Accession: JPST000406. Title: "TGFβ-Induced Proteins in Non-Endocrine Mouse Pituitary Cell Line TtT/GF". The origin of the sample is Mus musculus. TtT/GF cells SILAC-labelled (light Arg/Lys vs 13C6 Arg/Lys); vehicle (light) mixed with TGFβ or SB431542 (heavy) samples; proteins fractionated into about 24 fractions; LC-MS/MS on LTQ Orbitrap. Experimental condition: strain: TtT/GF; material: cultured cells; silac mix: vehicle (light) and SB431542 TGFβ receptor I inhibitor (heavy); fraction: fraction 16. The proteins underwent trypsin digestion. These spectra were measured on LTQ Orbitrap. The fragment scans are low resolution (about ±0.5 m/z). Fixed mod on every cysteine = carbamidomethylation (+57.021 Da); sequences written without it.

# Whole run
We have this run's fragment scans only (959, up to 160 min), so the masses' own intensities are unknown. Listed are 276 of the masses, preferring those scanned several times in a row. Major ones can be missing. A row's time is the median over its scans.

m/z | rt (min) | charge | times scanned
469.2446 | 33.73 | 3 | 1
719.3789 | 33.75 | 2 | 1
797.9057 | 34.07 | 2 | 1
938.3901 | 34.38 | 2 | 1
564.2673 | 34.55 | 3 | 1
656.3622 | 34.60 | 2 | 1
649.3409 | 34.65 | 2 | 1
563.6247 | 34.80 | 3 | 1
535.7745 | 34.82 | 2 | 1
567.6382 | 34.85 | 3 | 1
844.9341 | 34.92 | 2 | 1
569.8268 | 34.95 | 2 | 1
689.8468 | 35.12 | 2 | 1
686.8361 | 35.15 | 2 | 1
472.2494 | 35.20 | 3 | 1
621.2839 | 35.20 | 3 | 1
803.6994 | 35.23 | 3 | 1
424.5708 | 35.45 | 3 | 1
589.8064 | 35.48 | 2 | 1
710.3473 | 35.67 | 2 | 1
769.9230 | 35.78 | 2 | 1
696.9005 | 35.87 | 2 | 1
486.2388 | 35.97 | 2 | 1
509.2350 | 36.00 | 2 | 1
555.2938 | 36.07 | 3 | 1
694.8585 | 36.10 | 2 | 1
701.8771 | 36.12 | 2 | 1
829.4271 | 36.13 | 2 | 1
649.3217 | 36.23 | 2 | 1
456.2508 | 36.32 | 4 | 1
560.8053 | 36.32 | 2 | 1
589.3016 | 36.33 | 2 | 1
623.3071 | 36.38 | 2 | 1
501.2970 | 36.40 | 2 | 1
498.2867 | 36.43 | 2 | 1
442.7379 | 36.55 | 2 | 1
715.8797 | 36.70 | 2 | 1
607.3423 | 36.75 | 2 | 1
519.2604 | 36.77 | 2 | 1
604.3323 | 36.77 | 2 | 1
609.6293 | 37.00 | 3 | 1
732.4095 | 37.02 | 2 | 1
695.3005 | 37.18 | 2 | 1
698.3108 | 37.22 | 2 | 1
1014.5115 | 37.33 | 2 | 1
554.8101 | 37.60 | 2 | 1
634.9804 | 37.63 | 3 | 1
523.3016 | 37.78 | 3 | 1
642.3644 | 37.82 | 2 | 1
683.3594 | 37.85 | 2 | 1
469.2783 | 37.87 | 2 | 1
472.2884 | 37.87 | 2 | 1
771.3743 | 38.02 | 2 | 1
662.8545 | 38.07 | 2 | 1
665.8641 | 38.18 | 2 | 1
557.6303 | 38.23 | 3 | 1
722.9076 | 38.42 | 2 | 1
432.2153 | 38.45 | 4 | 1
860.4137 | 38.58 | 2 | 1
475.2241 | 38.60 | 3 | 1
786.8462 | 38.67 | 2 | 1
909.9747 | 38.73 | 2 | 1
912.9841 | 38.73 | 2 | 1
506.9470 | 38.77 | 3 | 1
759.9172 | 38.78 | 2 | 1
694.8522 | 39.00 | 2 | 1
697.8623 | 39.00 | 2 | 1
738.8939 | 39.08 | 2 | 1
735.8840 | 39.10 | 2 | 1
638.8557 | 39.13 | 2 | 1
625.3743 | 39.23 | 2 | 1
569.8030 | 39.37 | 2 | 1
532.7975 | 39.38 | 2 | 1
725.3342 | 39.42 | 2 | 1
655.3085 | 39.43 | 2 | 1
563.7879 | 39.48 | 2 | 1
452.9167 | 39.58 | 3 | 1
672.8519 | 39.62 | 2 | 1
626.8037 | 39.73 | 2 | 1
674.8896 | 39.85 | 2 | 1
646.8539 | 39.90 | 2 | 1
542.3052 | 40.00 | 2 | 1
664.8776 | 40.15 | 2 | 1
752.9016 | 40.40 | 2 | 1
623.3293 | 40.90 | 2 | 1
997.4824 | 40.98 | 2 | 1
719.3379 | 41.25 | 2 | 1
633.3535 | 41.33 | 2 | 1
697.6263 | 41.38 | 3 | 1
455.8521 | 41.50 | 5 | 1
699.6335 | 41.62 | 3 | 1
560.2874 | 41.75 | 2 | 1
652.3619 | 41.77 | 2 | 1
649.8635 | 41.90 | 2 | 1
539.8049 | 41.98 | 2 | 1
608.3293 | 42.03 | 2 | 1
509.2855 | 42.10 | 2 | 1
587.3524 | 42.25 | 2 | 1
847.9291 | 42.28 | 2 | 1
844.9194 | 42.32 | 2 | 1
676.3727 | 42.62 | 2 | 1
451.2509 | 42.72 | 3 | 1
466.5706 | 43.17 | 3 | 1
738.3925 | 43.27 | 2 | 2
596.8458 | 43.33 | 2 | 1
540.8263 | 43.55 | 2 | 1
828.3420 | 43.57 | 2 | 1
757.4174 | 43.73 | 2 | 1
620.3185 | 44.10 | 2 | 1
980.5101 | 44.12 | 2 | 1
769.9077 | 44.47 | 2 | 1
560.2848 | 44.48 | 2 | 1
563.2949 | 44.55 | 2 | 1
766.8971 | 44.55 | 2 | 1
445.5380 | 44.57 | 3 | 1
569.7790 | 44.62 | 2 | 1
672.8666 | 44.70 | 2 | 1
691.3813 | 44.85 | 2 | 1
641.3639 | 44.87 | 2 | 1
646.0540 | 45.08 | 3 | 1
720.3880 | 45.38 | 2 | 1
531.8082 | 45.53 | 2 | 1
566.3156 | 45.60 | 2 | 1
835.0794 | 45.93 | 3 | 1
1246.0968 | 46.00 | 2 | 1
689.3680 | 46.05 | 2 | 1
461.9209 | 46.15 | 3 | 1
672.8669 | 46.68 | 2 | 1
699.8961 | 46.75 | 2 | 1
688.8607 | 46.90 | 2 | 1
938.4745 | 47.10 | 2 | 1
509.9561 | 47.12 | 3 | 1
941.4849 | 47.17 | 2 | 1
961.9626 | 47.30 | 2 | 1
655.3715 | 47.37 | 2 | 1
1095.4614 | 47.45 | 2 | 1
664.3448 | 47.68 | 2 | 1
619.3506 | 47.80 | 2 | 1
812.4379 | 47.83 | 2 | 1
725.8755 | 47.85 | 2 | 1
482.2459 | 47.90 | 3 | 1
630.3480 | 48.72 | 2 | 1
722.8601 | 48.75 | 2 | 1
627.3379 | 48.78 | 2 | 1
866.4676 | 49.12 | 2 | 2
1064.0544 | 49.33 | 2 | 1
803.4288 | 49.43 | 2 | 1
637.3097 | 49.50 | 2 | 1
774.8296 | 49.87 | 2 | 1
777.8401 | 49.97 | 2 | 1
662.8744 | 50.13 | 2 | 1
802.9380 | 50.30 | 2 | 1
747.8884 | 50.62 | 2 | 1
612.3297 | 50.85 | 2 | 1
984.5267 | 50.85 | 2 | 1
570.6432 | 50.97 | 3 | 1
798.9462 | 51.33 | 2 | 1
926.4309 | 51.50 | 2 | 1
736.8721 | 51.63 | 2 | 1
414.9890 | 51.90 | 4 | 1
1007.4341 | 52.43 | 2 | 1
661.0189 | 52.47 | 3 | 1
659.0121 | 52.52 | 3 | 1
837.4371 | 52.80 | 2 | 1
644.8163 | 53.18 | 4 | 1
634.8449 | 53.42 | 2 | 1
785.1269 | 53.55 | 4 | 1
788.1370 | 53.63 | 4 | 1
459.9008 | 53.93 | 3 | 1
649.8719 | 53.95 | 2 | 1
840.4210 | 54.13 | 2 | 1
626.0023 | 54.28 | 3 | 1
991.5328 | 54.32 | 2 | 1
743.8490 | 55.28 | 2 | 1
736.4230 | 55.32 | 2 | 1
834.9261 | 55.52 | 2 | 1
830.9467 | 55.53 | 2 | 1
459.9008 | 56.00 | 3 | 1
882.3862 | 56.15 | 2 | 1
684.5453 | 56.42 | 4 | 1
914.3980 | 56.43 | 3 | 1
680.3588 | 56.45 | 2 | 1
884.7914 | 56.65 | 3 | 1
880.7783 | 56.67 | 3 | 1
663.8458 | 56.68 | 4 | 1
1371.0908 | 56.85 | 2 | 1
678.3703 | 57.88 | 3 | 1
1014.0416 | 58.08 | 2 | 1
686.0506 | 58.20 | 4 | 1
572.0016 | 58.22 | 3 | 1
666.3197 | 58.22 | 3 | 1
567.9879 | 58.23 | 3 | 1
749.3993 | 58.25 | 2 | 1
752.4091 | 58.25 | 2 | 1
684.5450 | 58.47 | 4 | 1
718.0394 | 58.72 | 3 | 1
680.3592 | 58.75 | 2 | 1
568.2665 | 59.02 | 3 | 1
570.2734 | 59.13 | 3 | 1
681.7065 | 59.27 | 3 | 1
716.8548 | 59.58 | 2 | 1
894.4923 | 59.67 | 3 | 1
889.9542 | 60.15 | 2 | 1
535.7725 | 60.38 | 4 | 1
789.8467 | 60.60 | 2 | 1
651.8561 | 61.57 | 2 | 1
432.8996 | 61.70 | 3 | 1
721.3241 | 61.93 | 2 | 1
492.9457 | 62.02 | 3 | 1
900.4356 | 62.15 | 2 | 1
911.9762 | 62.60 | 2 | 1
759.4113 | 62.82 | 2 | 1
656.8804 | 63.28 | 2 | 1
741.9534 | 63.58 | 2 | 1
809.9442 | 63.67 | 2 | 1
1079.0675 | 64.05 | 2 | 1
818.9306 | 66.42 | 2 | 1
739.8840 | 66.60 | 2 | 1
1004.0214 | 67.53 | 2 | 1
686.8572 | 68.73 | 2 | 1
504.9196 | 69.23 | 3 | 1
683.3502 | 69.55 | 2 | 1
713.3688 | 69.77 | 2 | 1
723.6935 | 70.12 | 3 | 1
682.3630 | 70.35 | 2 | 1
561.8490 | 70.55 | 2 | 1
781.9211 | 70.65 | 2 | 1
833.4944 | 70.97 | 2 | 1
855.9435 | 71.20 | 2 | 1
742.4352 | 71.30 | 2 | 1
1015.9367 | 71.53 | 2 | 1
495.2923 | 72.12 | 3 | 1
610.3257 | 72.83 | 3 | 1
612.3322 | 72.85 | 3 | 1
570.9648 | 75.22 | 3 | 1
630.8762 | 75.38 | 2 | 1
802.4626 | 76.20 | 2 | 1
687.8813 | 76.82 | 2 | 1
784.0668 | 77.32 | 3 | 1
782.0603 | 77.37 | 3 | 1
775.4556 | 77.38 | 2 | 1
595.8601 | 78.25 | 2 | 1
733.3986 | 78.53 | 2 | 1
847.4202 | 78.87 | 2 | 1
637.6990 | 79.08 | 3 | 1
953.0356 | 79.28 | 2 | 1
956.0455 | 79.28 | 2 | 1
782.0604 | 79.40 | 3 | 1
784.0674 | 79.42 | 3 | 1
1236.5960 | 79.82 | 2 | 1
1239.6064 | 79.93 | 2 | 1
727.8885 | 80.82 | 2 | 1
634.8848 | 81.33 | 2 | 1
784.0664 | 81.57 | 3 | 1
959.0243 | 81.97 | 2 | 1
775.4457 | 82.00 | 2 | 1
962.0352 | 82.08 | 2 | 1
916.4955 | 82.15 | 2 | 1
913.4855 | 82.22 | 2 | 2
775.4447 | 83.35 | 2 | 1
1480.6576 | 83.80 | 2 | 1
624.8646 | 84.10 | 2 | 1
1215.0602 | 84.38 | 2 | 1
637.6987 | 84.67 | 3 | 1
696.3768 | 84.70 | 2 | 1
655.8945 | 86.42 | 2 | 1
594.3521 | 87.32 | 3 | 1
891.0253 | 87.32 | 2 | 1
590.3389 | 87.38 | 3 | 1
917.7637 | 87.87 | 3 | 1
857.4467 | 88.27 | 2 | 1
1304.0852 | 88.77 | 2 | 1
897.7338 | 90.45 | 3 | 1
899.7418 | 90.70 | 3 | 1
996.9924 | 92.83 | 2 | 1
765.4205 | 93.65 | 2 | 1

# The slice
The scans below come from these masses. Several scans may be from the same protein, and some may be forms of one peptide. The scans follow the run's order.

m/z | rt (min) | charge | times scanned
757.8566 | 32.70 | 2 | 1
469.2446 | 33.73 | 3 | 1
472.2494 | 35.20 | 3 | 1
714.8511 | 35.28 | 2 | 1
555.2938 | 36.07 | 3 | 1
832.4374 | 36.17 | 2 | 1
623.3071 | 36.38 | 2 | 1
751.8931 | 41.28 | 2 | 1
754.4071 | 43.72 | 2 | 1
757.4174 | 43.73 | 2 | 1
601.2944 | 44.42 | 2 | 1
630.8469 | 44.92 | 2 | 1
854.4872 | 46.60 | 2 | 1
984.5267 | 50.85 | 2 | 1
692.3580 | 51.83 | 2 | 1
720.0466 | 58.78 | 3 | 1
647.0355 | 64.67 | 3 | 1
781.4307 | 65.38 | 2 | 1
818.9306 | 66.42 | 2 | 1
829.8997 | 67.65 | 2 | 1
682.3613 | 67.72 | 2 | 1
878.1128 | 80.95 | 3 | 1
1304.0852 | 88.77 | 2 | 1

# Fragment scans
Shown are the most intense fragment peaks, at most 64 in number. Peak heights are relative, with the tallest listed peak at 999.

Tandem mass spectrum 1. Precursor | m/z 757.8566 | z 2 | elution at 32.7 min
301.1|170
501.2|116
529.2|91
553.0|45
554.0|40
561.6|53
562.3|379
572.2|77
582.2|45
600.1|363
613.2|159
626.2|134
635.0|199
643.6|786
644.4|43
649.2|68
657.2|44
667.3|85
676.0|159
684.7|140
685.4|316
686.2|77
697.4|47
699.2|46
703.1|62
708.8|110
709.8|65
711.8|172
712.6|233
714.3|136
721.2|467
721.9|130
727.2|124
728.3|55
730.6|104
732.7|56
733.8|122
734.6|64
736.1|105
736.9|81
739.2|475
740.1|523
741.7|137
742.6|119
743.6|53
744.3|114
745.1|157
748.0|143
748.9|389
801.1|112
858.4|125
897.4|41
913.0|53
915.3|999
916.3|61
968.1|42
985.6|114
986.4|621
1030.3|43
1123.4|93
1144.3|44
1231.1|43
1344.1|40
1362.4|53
Peaks accounted for: 613.2 (y5) | 858.4 (y8) | 915.3 (y9) | 986.4 (y10) | 1123.4 (y11) | 562.3 (y11^2+) | 643.6 (y12^2+) | 529.2 (b4) | 600.1 (b5) | 657.2 (b6) | 1030.3 (b10) | 1144.3 (b11) | 1362.4 (b13) | 897.4 (y9-H2O) | 699.2 (y13-H2O^2+) | 582.2 (b5-H2O) | 501.2 (a4) | 572.2 (a5) | 714.3 (y6 or b7) | 748.9 (prec-H2O^2+) | 916.3 (y9 isotope)
Hits:
#1 VEYHAGGSTQNSMK[+6.0201], 0.99

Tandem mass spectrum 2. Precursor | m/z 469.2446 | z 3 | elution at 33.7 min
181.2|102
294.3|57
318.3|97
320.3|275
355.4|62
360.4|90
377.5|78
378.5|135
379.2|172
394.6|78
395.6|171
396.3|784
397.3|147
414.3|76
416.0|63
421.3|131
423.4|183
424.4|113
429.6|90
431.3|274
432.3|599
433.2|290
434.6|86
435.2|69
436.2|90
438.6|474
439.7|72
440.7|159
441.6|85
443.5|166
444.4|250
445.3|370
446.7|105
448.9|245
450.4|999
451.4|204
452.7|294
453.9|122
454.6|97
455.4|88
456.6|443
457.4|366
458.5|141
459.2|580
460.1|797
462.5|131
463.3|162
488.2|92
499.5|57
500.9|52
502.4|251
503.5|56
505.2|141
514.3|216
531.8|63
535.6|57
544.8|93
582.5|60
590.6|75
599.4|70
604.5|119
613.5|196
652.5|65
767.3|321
Peaks accounted for: 181.2 (y1) | 318.3 (y2) | 431.3 (y3) | 502.4 (y4) | 320.3 (y5^2+) | 514.3 (y8^2+) | 379.2 (b3) | 652.5 (b5) | 767.3 (b6) | 452.7 (b7^2+) | 488.2 (b8^2+) | 544.8 (b9^2+) | 414.3 (y3-NH3) | 613.5 (b10^2+ or y10-H2O^2+) | 463.3 (prec-H2O^3+) | 503.5 (y4 isotope)
Hits:
#1 R[+6.0201]TDLCDHALHR[+6.0201], 0.99

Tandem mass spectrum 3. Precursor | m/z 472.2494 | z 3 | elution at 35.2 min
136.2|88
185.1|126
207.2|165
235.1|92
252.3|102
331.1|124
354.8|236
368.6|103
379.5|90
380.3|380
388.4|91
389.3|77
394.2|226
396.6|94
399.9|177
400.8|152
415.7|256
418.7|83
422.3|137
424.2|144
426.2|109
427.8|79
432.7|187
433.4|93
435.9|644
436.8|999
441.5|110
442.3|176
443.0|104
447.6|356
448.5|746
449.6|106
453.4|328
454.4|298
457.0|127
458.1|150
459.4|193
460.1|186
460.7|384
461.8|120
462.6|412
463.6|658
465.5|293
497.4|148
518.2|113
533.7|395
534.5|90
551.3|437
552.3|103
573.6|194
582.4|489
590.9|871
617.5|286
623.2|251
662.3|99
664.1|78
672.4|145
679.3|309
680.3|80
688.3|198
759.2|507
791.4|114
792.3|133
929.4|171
Peaks accounted for: 422.3 (y3) | 551.3 (y4) | 679.3 (y5) | 792.3 (y6) | 396.6 (y6^2+) | 929.4 (y7) | 465.5 (y7^2+) | 533.7 (y8^2+) | 590.9 (y9^2+) | 672.4 (y10^2+) | 448.5 (y10^3+) | 235.1 (b2) | 623.2 (b5) | 368.6 (b6^2+) | 432.7 (b7^2+) | 497.4 (b8^2+) | 664.1 (y10-NH3^2+) | 331.1 (b3-H2O or y5-H2O^2+) | 552.3 (y4 isotope) | 680.3 (y5 isotope)
Hits:
#1 AYNHHIQELQR[+6.0201], 0.99

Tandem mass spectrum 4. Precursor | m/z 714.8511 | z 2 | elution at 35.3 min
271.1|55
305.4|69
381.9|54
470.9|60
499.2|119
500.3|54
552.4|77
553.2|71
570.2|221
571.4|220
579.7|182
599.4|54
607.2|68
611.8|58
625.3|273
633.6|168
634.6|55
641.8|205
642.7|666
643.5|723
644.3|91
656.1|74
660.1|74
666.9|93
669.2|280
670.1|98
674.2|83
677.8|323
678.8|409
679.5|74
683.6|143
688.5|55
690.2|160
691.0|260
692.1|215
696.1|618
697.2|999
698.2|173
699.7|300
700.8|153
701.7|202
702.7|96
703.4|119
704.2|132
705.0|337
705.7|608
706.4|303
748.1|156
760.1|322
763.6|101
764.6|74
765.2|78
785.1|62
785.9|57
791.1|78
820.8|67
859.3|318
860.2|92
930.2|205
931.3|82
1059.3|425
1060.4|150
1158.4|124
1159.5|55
Peaks accounted for: 760.1 (y7) | 859.3 (y8) | 1059.3 (y10) | 1158.4 (y11) | 579.7 (y11^2+) | 643.5 (y13^2+) | 271.1 (b4) | 570.2 (b7) | 669.2 (b8) | 641.8 (b14^2+) | 499.2 (y5 or b6) | 930.2 (b10 or y9) | 705.7 (prec-H2O^2+) | 670.1 (b8 isotope) | 860.2 (y8 isotope) | 1060.4 (y10 isotope) | 1159.5 (y11 isotope)
Hits:
#1 AAGAVEAVCTGHTGK, 0.99

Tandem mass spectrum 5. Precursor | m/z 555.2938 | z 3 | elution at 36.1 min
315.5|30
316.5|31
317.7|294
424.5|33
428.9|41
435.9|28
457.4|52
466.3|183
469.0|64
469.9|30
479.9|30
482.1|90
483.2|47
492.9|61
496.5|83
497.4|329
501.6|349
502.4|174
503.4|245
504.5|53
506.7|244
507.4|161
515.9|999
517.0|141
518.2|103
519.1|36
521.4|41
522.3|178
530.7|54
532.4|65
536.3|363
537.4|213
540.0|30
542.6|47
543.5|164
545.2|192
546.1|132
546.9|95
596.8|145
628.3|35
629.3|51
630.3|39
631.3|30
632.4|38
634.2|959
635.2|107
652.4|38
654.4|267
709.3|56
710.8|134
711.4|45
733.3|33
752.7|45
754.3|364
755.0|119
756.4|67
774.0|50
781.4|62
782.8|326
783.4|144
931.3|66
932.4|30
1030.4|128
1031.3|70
Peaks accounted for: 634.2 (y7) | 317.7 (y7^2+) | 733.3 (y8) | 435.9 (y9^2+) | 596.8 (y12^2+) | 654.4 (y13^2+) | 710.8 (y14^2+) | 754.3 (y15^2+) | 503.4 (y15^3+) | 782.8 (y16^2+) | 522.3 (y16^3+) | 931.3 (b9) | 466.3 (b9^2+) | 1030.4 (b10) | 515.9 (b10^2+) | 756.4 (b16^2+) | 506.7 (b10-H2O^2+) | 635.2 (y7 isotope) | 932.4 (b9 isotope) | 1031.3 (b10 isotope)
Hits:
#1 VGSLDNAHHVPGGGNVK[+6.0201], 0.99

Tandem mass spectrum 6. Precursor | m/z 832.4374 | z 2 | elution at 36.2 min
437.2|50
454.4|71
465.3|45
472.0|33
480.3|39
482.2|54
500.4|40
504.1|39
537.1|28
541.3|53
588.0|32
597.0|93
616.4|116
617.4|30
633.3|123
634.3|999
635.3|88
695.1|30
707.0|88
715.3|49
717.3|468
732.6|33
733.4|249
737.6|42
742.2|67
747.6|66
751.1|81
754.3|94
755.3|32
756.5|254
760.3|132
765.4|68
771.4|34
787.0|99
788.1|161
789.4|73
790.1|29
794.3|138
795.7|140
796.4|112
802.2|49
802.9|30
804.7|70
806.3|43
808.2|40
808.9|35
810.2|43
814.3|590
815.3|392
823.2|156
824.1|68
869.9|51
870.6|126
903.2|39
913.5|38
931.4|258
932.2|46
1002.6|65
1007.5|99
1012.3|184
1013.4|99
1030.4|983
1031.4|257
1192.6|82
The same neutral mass as scan 5, in a different charge state and at about the same time. Recurring here: scan 5's b9, b10, b16^2+, y7, y8, y12^2+ and y15^2+.
Peaks accounted for: 480.3 (y5) | 537.1 (y6) | 634.3 (y7) | 733.4 (y8) | 870.6 (y9) | 1007.5 (y10) | 1192.6 (y12) | 597.0 (y12^2+) | 754.3 (y15^2+) | 794.3 (b8) | 931.4 (b9) | 1030.4 (b10) | 707.0 (b15^2+) | 756.5 (b16^2+) | 635.3 (y7 isotope) | 932.2 (b9 isotope) | 1031.4 (b10 isotope)
Hits:
#1 VGSLDNAHHVPGGGNVK[+6.0201], 0.99

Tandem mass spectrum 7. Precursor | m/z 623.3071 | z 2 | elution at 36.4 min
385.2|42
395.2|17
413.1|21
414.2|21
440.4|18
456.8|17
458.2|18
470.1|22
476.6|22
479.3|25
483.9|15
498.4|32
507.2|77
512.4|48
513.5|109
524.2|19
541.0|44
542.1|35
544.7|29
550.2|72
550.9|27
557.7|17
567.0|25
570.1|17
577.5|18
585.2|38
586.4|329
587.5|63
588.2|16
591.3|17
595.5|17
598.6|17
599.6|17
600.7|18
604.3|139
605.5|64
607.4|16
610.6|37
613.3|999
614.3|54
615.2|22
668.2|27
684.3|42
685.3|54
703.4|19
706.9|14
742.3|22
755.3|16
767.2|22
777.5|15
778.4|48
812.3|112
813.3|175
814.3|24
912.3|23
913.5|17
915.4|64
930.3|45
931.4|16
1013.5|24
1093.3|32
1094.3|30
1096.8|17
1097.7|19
Peaks accounted for: 479.3 (y3) | 778.4 (y6) | 915.4 (y7) | 668.2 (b6) | 767.2 (b7) | 930.3 (b8) | 1093.3 (b9) | 912.3 (b8-H2O) | 513.5 (y8-H2O^2+ or y8-NH3^2+) | 931.4 (b8 isotope)
Hits:
#1 AMQHAEVYYK[+6.0201], 0.85

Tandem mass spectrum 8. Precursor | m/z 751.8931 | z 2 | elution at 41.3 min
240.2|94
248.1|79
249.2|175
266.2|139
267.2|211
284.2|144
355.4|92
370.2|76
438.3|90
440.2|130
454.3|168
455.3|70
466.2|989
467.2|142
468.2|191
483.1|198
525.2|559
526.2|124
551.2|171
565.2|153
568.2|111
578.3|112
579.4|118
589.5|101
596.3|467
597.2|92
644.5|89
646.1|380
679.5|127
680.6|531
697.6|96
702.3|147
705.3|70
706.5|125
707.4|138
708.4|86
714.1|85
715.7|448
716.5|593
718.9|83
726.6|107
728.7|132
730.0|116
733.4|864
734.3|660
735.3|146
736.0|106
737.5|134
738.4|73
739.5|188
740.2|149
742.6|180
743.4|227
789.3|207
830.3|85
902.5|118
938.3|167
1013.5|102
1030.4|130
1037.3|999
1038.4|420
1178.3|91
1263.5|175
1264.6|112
Peaks accounted for: 466.2 (y4) | 565.2 (y5) | 702.3 (y6) | 789.3 (y7) | 902.5 (y8) | 1030.4 (y9) | 680.6 (y12^2+) | 716.5 (y13^2+) | 714.1 (b7) | 938.3 (b9) | 1037.3 (b10) | 1263.5 (b12) | 467.2 (y4 isotope) | 1038.4 (b10 isotope) | 1264.6 (b12 isotope)
Hits:
#1 AAACVQLSHVPESK[+6.0201], 0.99

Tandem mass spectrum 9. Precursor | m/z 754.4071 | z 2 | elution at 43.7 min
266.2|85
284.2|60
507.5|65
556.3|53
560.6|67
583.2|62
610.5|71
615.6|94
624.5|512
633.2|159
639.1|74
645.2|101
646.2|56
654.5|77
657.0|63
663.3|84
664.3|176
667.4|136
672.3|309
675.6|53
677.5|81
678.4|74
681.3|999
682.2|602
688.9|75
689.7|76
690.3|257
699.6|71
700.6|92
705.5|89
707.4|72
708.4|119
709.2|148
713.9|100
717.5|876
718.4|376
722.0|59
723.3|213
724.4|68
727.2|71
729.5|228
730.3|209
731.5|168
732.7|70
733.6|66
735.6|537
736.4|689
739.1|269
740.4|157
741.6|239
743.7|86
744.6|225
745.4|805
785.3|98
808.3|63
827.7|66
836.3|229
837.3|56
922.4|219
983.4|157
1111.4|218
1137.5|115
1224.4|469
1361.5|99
Peaks accounted for: 284.2 (y2) | 672.3 (y5) | 785.3 (y6) | 922.4 (y7) | 1137.5 (y9) | 633.2 (y10^2+) | 723.3 (b6) | 836.3 (b7) | 983.4 (b8) | 1111.4 (b9) | 556.3 (b9^2+) | 1224.4 (b10) | 1361.5 (b11) | 681.3 (b11^2+) | 688.9 (y11-H2O^2+) | 808.3 (a7) | 745.4 (prec-H2O^2+) | 724.4 (b6 isotope) | 837.3 (b7 isotope)
Hits:
#1 IEQSQHLFQIHK, 0.99

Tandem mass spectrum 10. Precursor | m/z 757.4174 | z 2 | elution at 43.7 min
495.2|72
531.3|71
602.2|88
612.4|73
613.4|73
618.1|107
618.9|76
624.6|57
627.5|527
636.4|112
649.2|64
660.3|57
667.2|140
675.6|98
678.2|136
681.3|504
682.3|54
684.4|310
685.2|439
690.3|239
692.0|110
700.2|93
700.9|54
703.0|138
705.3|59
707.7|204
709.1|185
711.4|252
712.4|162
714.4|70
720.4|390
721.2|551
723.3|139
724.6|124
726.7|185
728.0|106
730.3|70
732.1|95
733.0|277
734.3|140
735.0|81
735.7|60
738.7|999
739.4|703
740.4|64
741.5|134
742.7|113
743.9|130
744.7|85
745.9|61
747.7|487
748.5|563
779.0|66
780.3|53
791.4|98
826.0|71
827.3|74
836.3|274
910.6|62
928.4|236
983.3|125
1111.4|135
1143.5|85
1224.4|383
Against scan 9, the neutral mass is about 6.02 Da heavier. The peaks in common include scan 9's b6, b7, b8, b9, b10 and b11^2+. Shifted by that mass, divided by the ion's charge: that scan's y5 to 678.2, y6 to 791.4, y7 to 928.4, y9 to 1143.5, y10^2+ to 636.4.
Peaks accounted for: 531.3 (y4) | 678.2 (y5) | 791.4 (y6) | 928.4 (y7) | 1143.5 (y9) | 636.4 (y10^2+) | 700.9 (y11^2+) | 723.3 (b6) | 836.3 (b7) | 983.3 (b8) | 1111.4 (b9) | 1224.4 (b10) | 681.3 (b11^2+) | 660.3 (y5-H2O) | 705.3 (b6-H2O) | 748.5 (prec-H2O^2+)
Hits:
#1 IEQSQHLFQIHK[+6.0201], 0.99

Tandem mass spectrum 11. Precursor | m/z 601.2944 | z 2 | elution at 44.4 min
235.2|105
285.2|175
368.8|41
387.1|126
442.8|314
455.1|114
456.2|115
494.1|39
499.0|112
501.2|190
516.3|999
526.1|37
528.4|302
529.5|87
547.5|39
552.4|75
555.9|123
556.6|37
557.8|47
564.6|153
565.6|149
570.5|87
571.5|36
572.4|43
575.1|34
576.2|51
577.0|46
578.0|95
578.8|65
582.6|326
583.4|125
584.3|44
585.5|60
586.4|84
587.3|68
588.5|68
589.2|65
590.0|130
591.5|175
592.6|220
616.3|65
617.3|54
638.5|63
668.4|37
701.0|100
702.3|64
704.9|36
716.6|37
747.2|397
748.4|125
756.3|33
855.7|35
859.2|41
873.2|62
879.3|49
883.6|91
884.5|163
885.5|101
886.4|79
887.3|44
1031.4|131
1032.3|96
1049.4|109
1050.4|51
Peaks accounted for: 387.1 (y3) | 501.2 (y4) | 616.3 (y5) | 747.2 (y6) | 884.5 (y7) | 442.8 (y7^2+) | 1031.4 (y8) | 516.3 (y8^2+) | 455.1 (b4) | 701.0 (b6) | 1049.4 (b9) | 885.5 (y7 isotope) | 1050.4 (b9 isotope)
Hits:
#1 AVFHMDNAYK[+6.0201], 0.99

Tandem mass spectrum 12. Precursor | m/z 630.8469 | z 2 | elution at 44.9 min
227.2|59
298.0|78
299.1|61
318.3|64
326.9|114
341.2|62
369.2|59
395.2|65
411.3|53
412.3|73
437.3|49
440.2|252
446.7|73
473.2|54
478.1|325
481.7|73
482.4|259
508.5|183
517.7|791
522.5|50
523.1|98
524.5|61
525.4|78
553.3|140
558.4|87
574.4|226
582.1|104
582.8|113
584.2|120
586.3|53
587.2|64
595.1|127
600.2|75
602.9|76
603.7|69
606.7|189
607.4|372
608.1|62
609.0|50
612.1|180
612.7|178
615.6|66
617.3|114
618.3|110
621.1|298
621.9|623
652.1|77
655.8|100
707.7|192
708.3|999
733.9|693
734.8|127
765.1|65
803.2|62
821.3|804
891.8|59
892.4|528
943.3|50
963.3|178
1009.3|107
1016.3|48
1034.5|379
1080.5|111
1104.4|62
Peaks accounted for: 478.1 (y3) | 607.4 (y4) | 708.3 (y5) | 821.3 (y6) | 411.3 (y6^2+) | 892.4 (y7) | 446.7 (y7^2+) | 963.3 (y8) | 482.4 (y8^2+) | 1034.5 (y9) | 517.7 (y9^2+) | 574.4 (y10^2+) | 227.2 (b2) | 298.0 (b3) | 369.2 (b4) | 440.2 (b5) | 553.3 (b6) | 943.3 (b9) | 1080.5 (b10) | 803.2 (y6-H2O) | 1016.3 (y9-H2O) | 341.2 (a4) | 412.3 (a5) | 525.4 (a6) | 621.9 (prec-H2O^2+)
Hits:
#1 ILAAALTECHR[+6.0201], 0.99

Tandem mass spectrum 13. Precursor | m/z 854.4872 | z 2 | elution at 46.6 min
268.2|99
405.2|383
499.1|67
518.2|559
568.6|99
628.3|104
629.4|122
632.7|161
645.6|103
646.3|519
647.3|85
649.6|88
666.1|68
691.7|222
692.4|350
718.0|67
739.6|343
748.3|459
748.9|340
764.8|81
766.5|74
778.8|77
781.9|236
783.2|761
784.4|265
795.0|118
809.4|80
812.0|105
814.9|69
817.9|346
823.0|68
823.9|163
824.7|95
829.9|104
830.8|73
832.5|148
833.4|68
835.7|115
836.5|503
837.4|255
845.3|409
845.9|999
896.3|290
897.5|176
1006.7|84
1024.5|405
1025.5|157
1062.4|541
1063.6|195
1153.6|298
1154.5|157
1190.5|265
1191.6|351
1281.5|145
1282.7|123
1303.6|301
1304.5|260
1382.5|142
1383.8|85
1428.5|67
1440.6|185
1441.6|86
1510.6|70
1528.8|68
Peaks accounted for: 268.2 (y2) | 405.2 (y3) | 518.2 (y4) | 646.3 (y5) | 783.2 (y6) | 896.3 (y7) | 1024.5 (y8) | 1153.6 (y9) | 1281.5 (y10) | 1382.5 (y11) | 691.7 (y11^2+) | 748.3 (y12^2+) | 1062.4 (b9) | 1190.5 (b10) | 1303.6 (b11) | 1440.6 (b12) | 628.3 (y5-H2O) | 629.4 (y5-NH3) | 766.5 (y6-NH3) | 666.1 (b6-H2O) | 1510.6 (b13-NH3) | 845.3 (prec-H2O^2+) | 647.3 (y5 isotope) | 784.4 (y6 isotope) | 897.5 (y7 isotope) | 1025.5 (y8 isotope) | 1154.5 (y9 isotope) | 1282.7 (y10 isotope) | 1304.5 (b11 isotope) | 1441.6 (b12 isotope)
Hits:
#1 LVLTQEQLHQLHSR[+6.0201], 0.99

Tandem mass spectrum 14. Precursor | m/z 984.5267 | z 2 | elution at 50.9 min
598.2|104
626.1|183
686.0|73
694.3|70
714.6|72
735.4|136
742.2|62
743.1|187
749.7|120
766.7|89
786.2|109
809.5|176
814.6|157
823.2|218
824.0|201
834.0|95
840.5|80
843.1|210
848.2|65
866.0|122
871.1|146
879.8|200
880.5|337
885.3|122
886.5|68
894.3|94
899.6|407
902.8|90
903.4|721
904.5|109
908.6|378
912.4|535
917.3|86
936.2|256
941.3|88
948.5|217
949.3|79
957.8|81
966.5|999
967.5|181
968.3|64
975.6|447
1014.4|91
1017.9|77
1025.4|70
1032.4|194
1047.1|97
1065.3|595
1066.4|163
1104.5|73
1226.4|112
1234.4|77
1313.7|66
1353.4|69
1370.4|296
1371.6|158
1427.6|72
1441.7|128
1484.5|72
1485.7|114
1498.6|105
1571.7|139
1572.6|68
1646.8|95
Peaks accounted for: 735.4 (y7) | 903.4 (y9) | 1032.4 (y10) | 1226.4 (y12) | 1313.7 (y13) | 1427.6 (y15) | 1484.5 (y16) | 1571.7 (y17) | 786.2 (y17^2+) | 843.1 (y18^2+) | 899.6 (y19^2+) | 742.2 (b9) | 936.2 (b11) | 1065.3 (b12) | 1441.7 (b16) | 1498.6 (b17) | 823.2 (b18^2+) | 908.6 (b20^2+) | 885.3 (y9-H2O) | 1014.4 (y10-H2O) | 598.2 (y6 or b7) | 1370.4 (y14 or b15) | 975.6 (prec-H2O^2+) | 886.5 (y9-H2O isotope) | 904.5 (y9 isotope) | 1066.4 (b12 isotope) | 1572.6 (y17 isotope)
Hits:
#1 VALLSGGGSGHEPAHAGFIGK[+6.0201], 0.99

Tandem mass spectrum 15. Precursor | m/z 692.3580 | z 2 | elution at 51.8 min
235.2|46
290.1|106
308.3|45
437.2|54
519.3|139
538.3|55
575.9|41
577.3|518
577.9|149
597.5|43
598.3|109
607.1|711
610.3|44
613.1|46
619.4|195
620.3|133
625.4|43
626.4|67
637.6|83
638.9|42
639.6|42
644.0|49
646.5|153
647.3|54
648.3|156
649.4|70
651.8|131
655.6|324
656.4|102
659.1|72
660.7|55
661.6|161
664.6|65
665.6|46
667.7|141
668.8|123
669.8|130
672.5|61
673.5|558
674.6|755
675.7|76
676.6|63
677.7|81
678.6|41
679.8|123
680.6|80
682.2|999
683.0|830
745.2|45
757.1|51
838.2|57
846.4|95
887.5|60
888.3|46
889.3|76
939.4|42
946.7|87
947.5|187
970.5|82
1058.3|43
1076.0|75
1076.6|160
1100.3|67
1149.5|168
Peaks accounted for: 598.3 (y5) | 745.2 (y6) | 846.4 (y7) | 947.5 (y8) | 1076.6 (y9) | 607.1 (y10^2+) | 308.3 (b3) | 437.2 (b4) | 538.3 (b5) | 290.1 (b3-H2O) | 970.5 (b9-NH3)
Hits:
#1 GIHETTFNSIMK[+6.0201], 0.99

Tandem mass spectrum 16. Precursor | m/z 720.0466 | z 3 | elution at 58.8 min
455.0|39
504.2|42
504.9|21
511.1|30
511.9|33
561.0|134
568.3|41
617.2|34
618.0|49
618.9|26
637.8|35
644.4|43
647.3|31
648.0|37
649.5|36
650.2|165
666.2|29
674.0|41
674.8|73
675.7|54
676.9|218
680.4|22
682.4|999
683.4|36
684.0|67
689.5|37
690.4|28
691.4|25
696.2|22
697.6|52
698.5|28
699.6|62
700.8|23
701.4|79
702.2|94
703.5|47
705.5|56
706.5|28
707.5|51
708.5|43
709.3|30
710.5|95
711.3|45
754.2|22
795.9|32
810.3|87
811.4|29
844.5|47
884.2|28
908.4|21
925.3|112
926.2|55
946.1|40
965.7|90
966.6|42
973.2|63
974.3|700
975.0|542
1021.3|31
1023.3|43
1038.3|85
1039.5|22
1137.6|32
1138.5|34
Peaks accounted for: 568.3 (y5) | 810.3 (y7) | 925.3 (y8) | 1038.3 (y9) | 1137.6 (y10) | 974.3 (y16^2+) | 650.2 (y16^3+) | 561.0 (b9^2+) | 965.7 (y16-H2O^2+) | 682.4 (y6 or y17^3+) | 811.4 (y7 isotope) | 926.2 (y8 isotope) | 1039.5 (y9 isotope)
Hits:
#1 IPPYHYIHVLDQNSNVSR[+6.0201], 0.99

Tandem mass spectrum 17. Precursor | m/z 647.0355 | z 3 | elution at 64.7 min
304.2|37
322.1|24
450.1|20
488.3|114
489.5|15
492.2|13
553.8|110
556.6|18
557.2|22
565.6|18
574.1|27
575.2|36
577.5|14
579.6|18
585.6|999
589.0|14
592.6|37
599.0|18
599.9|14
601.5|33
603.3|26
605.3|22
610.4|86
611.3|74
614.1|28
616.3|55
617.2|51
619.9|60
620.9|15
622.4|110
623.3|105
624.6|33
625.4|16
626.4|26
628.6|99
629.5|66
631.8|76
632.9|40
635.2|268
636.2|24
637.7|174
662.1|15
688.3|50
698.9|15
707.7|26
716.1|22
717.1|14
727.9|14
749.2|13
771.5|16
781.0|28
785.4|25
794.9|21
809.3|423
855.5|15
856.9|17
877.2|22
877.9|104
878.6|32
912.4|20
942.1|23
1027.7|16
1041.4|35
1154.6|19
Peaks accounted for: 488.3 (y4) | 622.4 (y5) | 785.4 (y6) | 781.0 (y12^2+) | 809.3 (y13^2+) | 877.9 (y14^2+) | 585.6 (y14^3+) | 322.1 (b3) | 1041.4 (b9) | 605.3 (y5-NH3) | 304.2 (b3-H2O)
Hits:
#1 ALHGEQYLELYK[+6.0201]PLPR[+6.0201], 0.99

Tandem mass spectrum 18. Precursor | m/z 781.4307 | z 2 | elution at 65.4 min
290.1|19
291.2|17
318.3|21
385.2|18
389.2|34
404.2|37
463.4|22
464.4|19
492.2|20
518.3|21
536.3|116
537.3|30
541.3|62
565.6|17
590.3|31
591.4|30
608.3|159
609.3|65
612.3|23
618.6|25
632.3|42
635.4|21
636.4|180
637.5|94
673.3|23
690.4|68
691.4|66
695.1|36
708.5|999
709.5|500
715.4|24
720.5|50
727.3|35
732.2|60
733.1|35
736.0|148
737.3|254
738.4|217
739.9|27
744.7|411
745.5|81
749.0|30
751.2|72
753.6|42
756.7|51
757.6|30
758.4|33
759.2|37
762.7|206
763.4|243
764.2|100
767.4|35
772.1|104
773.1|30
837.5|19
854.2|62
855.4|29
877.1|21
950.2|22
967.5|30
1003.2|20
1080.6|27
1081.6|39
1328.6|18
Peaks accounted for: 290.1 (y2) | 404.2 (y3) | 541.3 (y4) | 612.3 (y5) | 967.5 (y8) | 1080.6 (y9) | 708.5 (b7) | 690.4 (b7-H2O) | 772.1 (prec-H2O^2+) | 709.5 (b7 isotope)
Hits:
#1 VPLTALLNQAHNDR, 0.99

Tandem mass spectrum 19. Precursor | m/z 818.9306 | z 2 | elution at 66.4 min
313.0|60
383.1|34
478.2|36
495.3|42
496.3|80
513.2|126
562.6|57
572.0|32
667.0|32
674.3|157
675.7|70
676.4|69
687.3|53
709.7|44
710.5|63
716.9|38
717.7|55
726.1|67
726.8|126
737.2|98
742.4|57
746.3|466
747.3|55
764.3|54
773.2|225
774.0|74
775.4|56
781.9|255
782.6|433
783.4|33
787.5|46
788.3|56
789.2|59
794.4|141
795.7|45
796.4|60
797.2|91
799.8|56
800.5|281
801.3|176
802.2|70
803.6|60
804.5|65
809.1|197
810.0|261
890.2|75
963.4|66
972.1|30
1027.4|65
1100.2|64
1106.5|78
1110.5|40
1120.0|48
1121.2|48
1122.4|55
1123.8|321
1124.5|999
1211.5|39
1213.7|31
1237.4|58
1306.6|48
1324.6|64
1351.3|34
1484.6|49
Peaks accounted for: 313.0 (y2) | 674.3 (y5) | 1027.4 (y8) | 1124.5 (y9) | 676.4 (y11^2+) | 726.8 (y12^2+) | 513.2 (b5) | 747.3 (b7) | 963.4 (b9) | 1110.5 (b10) | 1211.5 (b11) | 1324.6 (b12) | 1484.6 (b13) | 1106.5 (y9-H2O) | 383.1 (b4-NH3) | 495.3 (b5-H2O) | 496.3 (b5-NH3) | 1306.6 (b12-H2O) | 810.0 (prec-H2O^2+)
Hits:
#1 ALTNLPHTDFTLCK[+6.0201], 0.99

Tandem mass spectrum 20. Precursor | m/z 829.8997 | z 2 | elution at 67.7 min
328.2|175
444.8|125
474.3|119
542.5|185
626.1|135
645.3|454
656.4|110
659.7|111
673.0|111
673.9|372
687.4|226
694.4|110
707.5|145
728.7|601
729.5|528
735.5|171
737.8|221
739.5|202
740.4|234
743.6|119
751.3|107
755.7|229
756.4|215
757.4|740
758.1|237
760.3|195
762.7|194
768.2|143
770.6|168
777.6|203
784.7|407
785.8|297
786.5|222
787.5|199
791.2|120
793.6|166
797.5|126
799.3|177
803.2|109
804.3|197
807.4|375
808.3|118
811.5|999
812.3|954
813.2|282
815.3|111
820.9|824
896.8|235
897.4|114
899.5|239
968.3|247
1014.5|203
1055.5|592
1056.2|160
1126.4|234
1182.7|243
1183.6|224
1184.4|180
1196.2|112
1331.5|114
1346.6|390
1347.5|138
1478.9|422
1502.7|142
Peaks accounted for: 328.2 (y2) | 645.3 (y4) | 760.3 (y5) | 897.4 (y6) | 968.3 (y7) | 1055.5 (y8) | 1126.4 (y9) | 1346.6 (y11) | 673.9 (y11^2+) | 737.8 (y12^2+) | 899.5 (b9) | 1014.5 (b10) | 1331.5 (b12) | 820.9 (prec-H2O^2+) | 1347.5 (y11 isotope)
Hits:
#1 AIQYGASAHDWMFR[+6.0201], 0.99

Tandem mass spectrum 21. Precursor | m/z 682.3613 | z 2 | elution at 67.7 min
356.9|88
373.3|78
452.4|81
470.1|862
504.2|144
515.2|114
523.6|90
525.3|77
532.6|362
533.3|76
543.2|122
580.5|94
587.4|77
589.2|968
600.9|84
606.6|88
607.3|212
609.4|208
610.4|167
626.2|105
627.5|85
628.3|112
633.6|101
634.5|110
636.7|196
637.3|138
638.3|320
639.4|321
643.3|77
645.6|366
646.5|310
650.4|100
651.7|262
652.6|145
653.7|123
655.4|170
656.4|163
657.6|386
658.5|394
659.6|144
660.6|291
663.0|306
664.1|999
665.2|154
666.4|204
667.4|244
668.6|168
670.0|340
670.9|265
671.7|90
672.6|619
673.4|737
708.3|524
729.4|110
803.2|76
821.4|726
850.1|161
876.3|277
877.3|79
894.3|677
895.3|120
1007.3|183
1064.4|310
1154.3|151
Peaks accounted for: 373.3 (y3) | 470.1 (y4) | 607.3 (y5) | 708.3 (y6) | 821.4 (y7) | 1007.3 (y8) | 504.2 (y8^2+) | 1064.4 (y9) | 532.6 (y9^2+) | 356.9 (b4) | 543.2 (b5) | 894.3 (b8) | 1154.3 (b10) | 803.2 (y7-H2O) | 525.3 (b5-H2O) | 876.3 (b8-H2O) | 515.2 (a5) | 589.2 (y5-H2O or y10^2+) | 673.4 (prec-H2O^2+) | 877.3 (b8-H2O isotope) | 895.3 (b8 isotope)
Hits:
#1 GELGWLTHPYGK[+6.0201], 0.99

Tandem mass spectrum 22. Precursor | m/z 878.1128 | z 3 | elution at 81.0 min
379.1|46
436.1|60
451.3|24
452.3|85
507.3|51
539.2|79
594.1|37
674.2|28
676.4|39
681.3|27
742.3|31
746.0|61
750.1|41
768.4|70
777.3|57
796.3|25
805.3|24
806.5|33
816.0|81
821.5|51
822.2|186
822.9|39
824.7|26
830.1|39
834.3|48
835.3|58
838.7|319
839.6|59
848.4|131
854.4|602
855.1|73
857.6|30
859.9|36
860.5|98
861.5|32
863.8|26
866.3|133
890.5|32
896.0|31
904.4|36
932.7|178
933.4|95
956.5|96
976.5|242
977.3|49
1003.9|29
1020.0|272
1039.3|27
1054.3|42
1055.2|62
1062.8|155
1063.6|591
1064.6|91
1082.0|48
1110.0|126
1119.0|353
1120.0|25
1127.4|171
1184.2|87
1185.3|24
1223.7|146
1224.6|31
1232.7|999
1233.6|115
Peaks accounted for: 452.3 (y4) | 539.2 (y5) | 676.4 (y6) | 777.3 (y7) | 890.5 (y8) | 838.7 (y15^2+) | 904.4 (y16^2+) | 932.7 (y17^2+) | 976.5 (y18^2+) | 1020.0 (y19^2+) | 1063.6 (y20^2+) | 1127.4 (y21^2+) | 1184.2 (y22^2+) | 1232.7 (y23^2+) | 822.2 (y23^3+) | 854.4 (y24^3+) | 379.1 (b4) | 507.3 (b5) | 681.3 (b7) | 768.4 (b8) | 956.5 (b10) | 1223.7 (y23-H2O^2+) | 1119.0 (y21-H2O^2+ or y21-NH3^2+)
Hits:
#1 APPIQSSSGMPQTAEFILTHSPSSR[+6.0201], 0.99

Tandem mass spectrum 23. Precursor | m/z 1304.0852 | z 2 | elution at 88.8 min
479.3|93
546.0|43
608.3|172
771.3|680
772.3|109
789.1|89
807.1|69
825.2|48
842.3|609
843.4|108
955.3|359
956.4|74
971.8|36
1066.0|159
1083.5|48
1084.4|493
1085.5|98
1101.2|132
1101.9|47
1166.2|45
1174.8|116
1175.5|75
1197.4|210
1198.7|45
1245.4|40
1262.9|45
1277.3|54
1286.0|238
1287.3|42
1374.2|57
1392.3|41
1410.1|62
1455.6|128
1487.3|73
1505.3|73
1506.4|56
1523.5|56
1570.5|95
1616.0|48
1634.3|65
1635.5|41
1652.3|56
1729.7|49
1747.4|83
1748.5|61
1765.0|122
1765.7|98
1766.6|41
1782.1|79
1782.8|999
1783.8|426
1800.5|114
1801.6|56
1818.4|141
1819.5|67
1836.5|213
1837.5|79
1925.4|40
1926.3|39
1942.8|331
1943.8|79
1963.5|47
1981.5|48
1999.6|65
Peaks accounted for: 479.3 (y4) | 608.3 (y5) | 771.3 (y6) | 842.3 (y7) | 955.3 (y8) | 1084.4 (y9) | 1197.4 (y10) | 1455.6 (y12) | 1570.5 (y13) | 1782.8 (y15) | 1942.8 (y16) | 971.8 (y16^2+) | 1066.0 (y18^2+) | 1101.2 (y19^2+) | 1174.8 (y20^2+) | 825.2 (b7) | 1523.5 (b13) | 1652.3 (b14) | 1836.5 (b16) | 1999.6 (b17) | 546.0 (b5-H2O) | 807.1 (b7-H2O) | 1392.3 (b12-H2O) | 1634.3 (b14-H2O) | 1747.4 (b15-H2O) | 1818.4 (b16-H2O) | 1981.5 (b17-H2O) | 1765.7 (b15 or y15-NH3) | 772.3 (y6 isotope) | 956.4 (y8 isotope) | 1085.5 (y9 isotope) | 1635.5 (b14-H2O isotope) | 1748.5 (b15-H2O isotope) | 1783.8 (y15 isotope) | 1819.5 (b16-H2O isotope) | 1837.5 (b16 isotope) | 1943.8 (y16 isotope)
Hits:
#1 EEFASTCPDDEEIELAYEQVAR[+6.0201], 0.99

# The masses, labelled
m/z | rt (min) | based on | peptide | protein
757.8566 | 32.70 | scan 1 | VEYHAGGSTQNSMK[+6.0201] | Adk
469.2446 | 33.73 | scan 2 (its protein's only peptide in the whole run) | R[+6.0201]TDLCDHALHR[+6.0201] | Cnpy2 (rests on one peptide)
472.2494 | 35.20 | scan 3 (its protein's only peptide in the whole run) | AYNHHIQELQR[+6.0201] | Vps18 (rests on one peptide)
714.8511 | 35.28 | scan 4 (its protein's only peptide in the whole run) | AAGAVEAVCTGHTGK | Ppp6r2 (rests on one peptide)
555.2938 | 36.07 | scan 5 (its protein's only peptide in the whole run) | VGSLDNAHHVPGGGNVK[+6.0201] | Map2 (rests on one peptide)
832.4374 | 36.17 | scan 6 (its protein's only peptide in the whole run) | VGSLDNAHHVPGGGNVK[+6.0201] | Map2 (rests on one peptide)
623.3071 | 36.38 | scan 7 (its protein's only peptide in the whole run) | AMQHAEVYYK[+6.0201] | Pbdc1 (rests on one peptide)
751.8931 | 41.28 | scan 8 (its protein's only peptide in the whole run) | AAACVQLSHVPESK[+6.0201] | Ahnak2 (rests on one peptide)
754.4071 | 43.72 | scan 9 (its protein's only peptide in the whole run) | IEQSQHLFQIHK | Arfip1 (rests on one peptide)
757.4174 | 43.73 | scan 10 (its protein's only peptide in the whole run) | IEQSQHLFQIHK[+6.0201] | Arfip1 (rests on one peptide)
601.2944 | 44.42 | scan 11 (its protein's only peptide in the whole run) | AVFHMDNAYK[+6.0201] | Xdh (rests on one peptide)
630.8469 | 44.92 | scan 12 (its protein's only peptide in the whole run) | ILAAALTECHR[+6.0201] | Rangap1 (rests on one peptide)
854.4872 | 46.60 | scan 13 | LVLTQEQLHQLHSR[+6.0201] | Dctn1
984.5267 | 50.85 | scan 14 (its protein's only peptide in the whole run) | VALLSGGGSGHEPAHAGFIGK[+6.0201] | Tkfc (rests on one peptide)
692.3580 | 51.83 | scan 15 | GIHETTFNSIMK[+6.0201] | Actg1 (or a close relative)
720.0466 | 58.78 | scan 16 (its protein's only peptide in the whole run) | IPPYHYIHVLDQNSNVSR[+6.0201] | Mvp (rests on one peptide)
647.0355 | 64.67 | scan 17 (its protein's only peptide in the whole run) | ALHGEQYLELYK[+6.0201]PLPR[+6.0201] | Hsd17b4 (rests on one peptide)
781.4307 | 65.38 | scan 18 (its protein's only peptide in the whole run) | VPLTALLNQAHNDR | Triobp (rests on one peptide)
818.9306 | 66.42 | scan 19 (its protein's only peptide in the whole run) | ALTNLPHTDFTLCK[+6.0201] | Eif3k (rests on one peptide)
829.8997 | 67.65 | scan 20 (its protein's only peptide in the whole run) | AIQYGASAHDWMFR[+6.0201] | Bcat2 (rests on one peptide)
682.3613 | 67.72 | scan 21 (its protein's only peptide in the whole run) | GELGWLTHPYGK[+6.0201] | Epha2 (rests on one peptide)
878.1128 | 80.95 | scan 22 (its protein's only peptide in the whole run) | APPIQSSSGMPQTAEFILTHSPSSR[+6.0201] | Crybg1 (rests on one peptide)
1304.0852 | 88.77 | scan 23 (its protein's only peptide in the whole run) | EEFASTCPDDEEIELAYEQVAR[+6.0201] | Clic1 (rests on one peptide)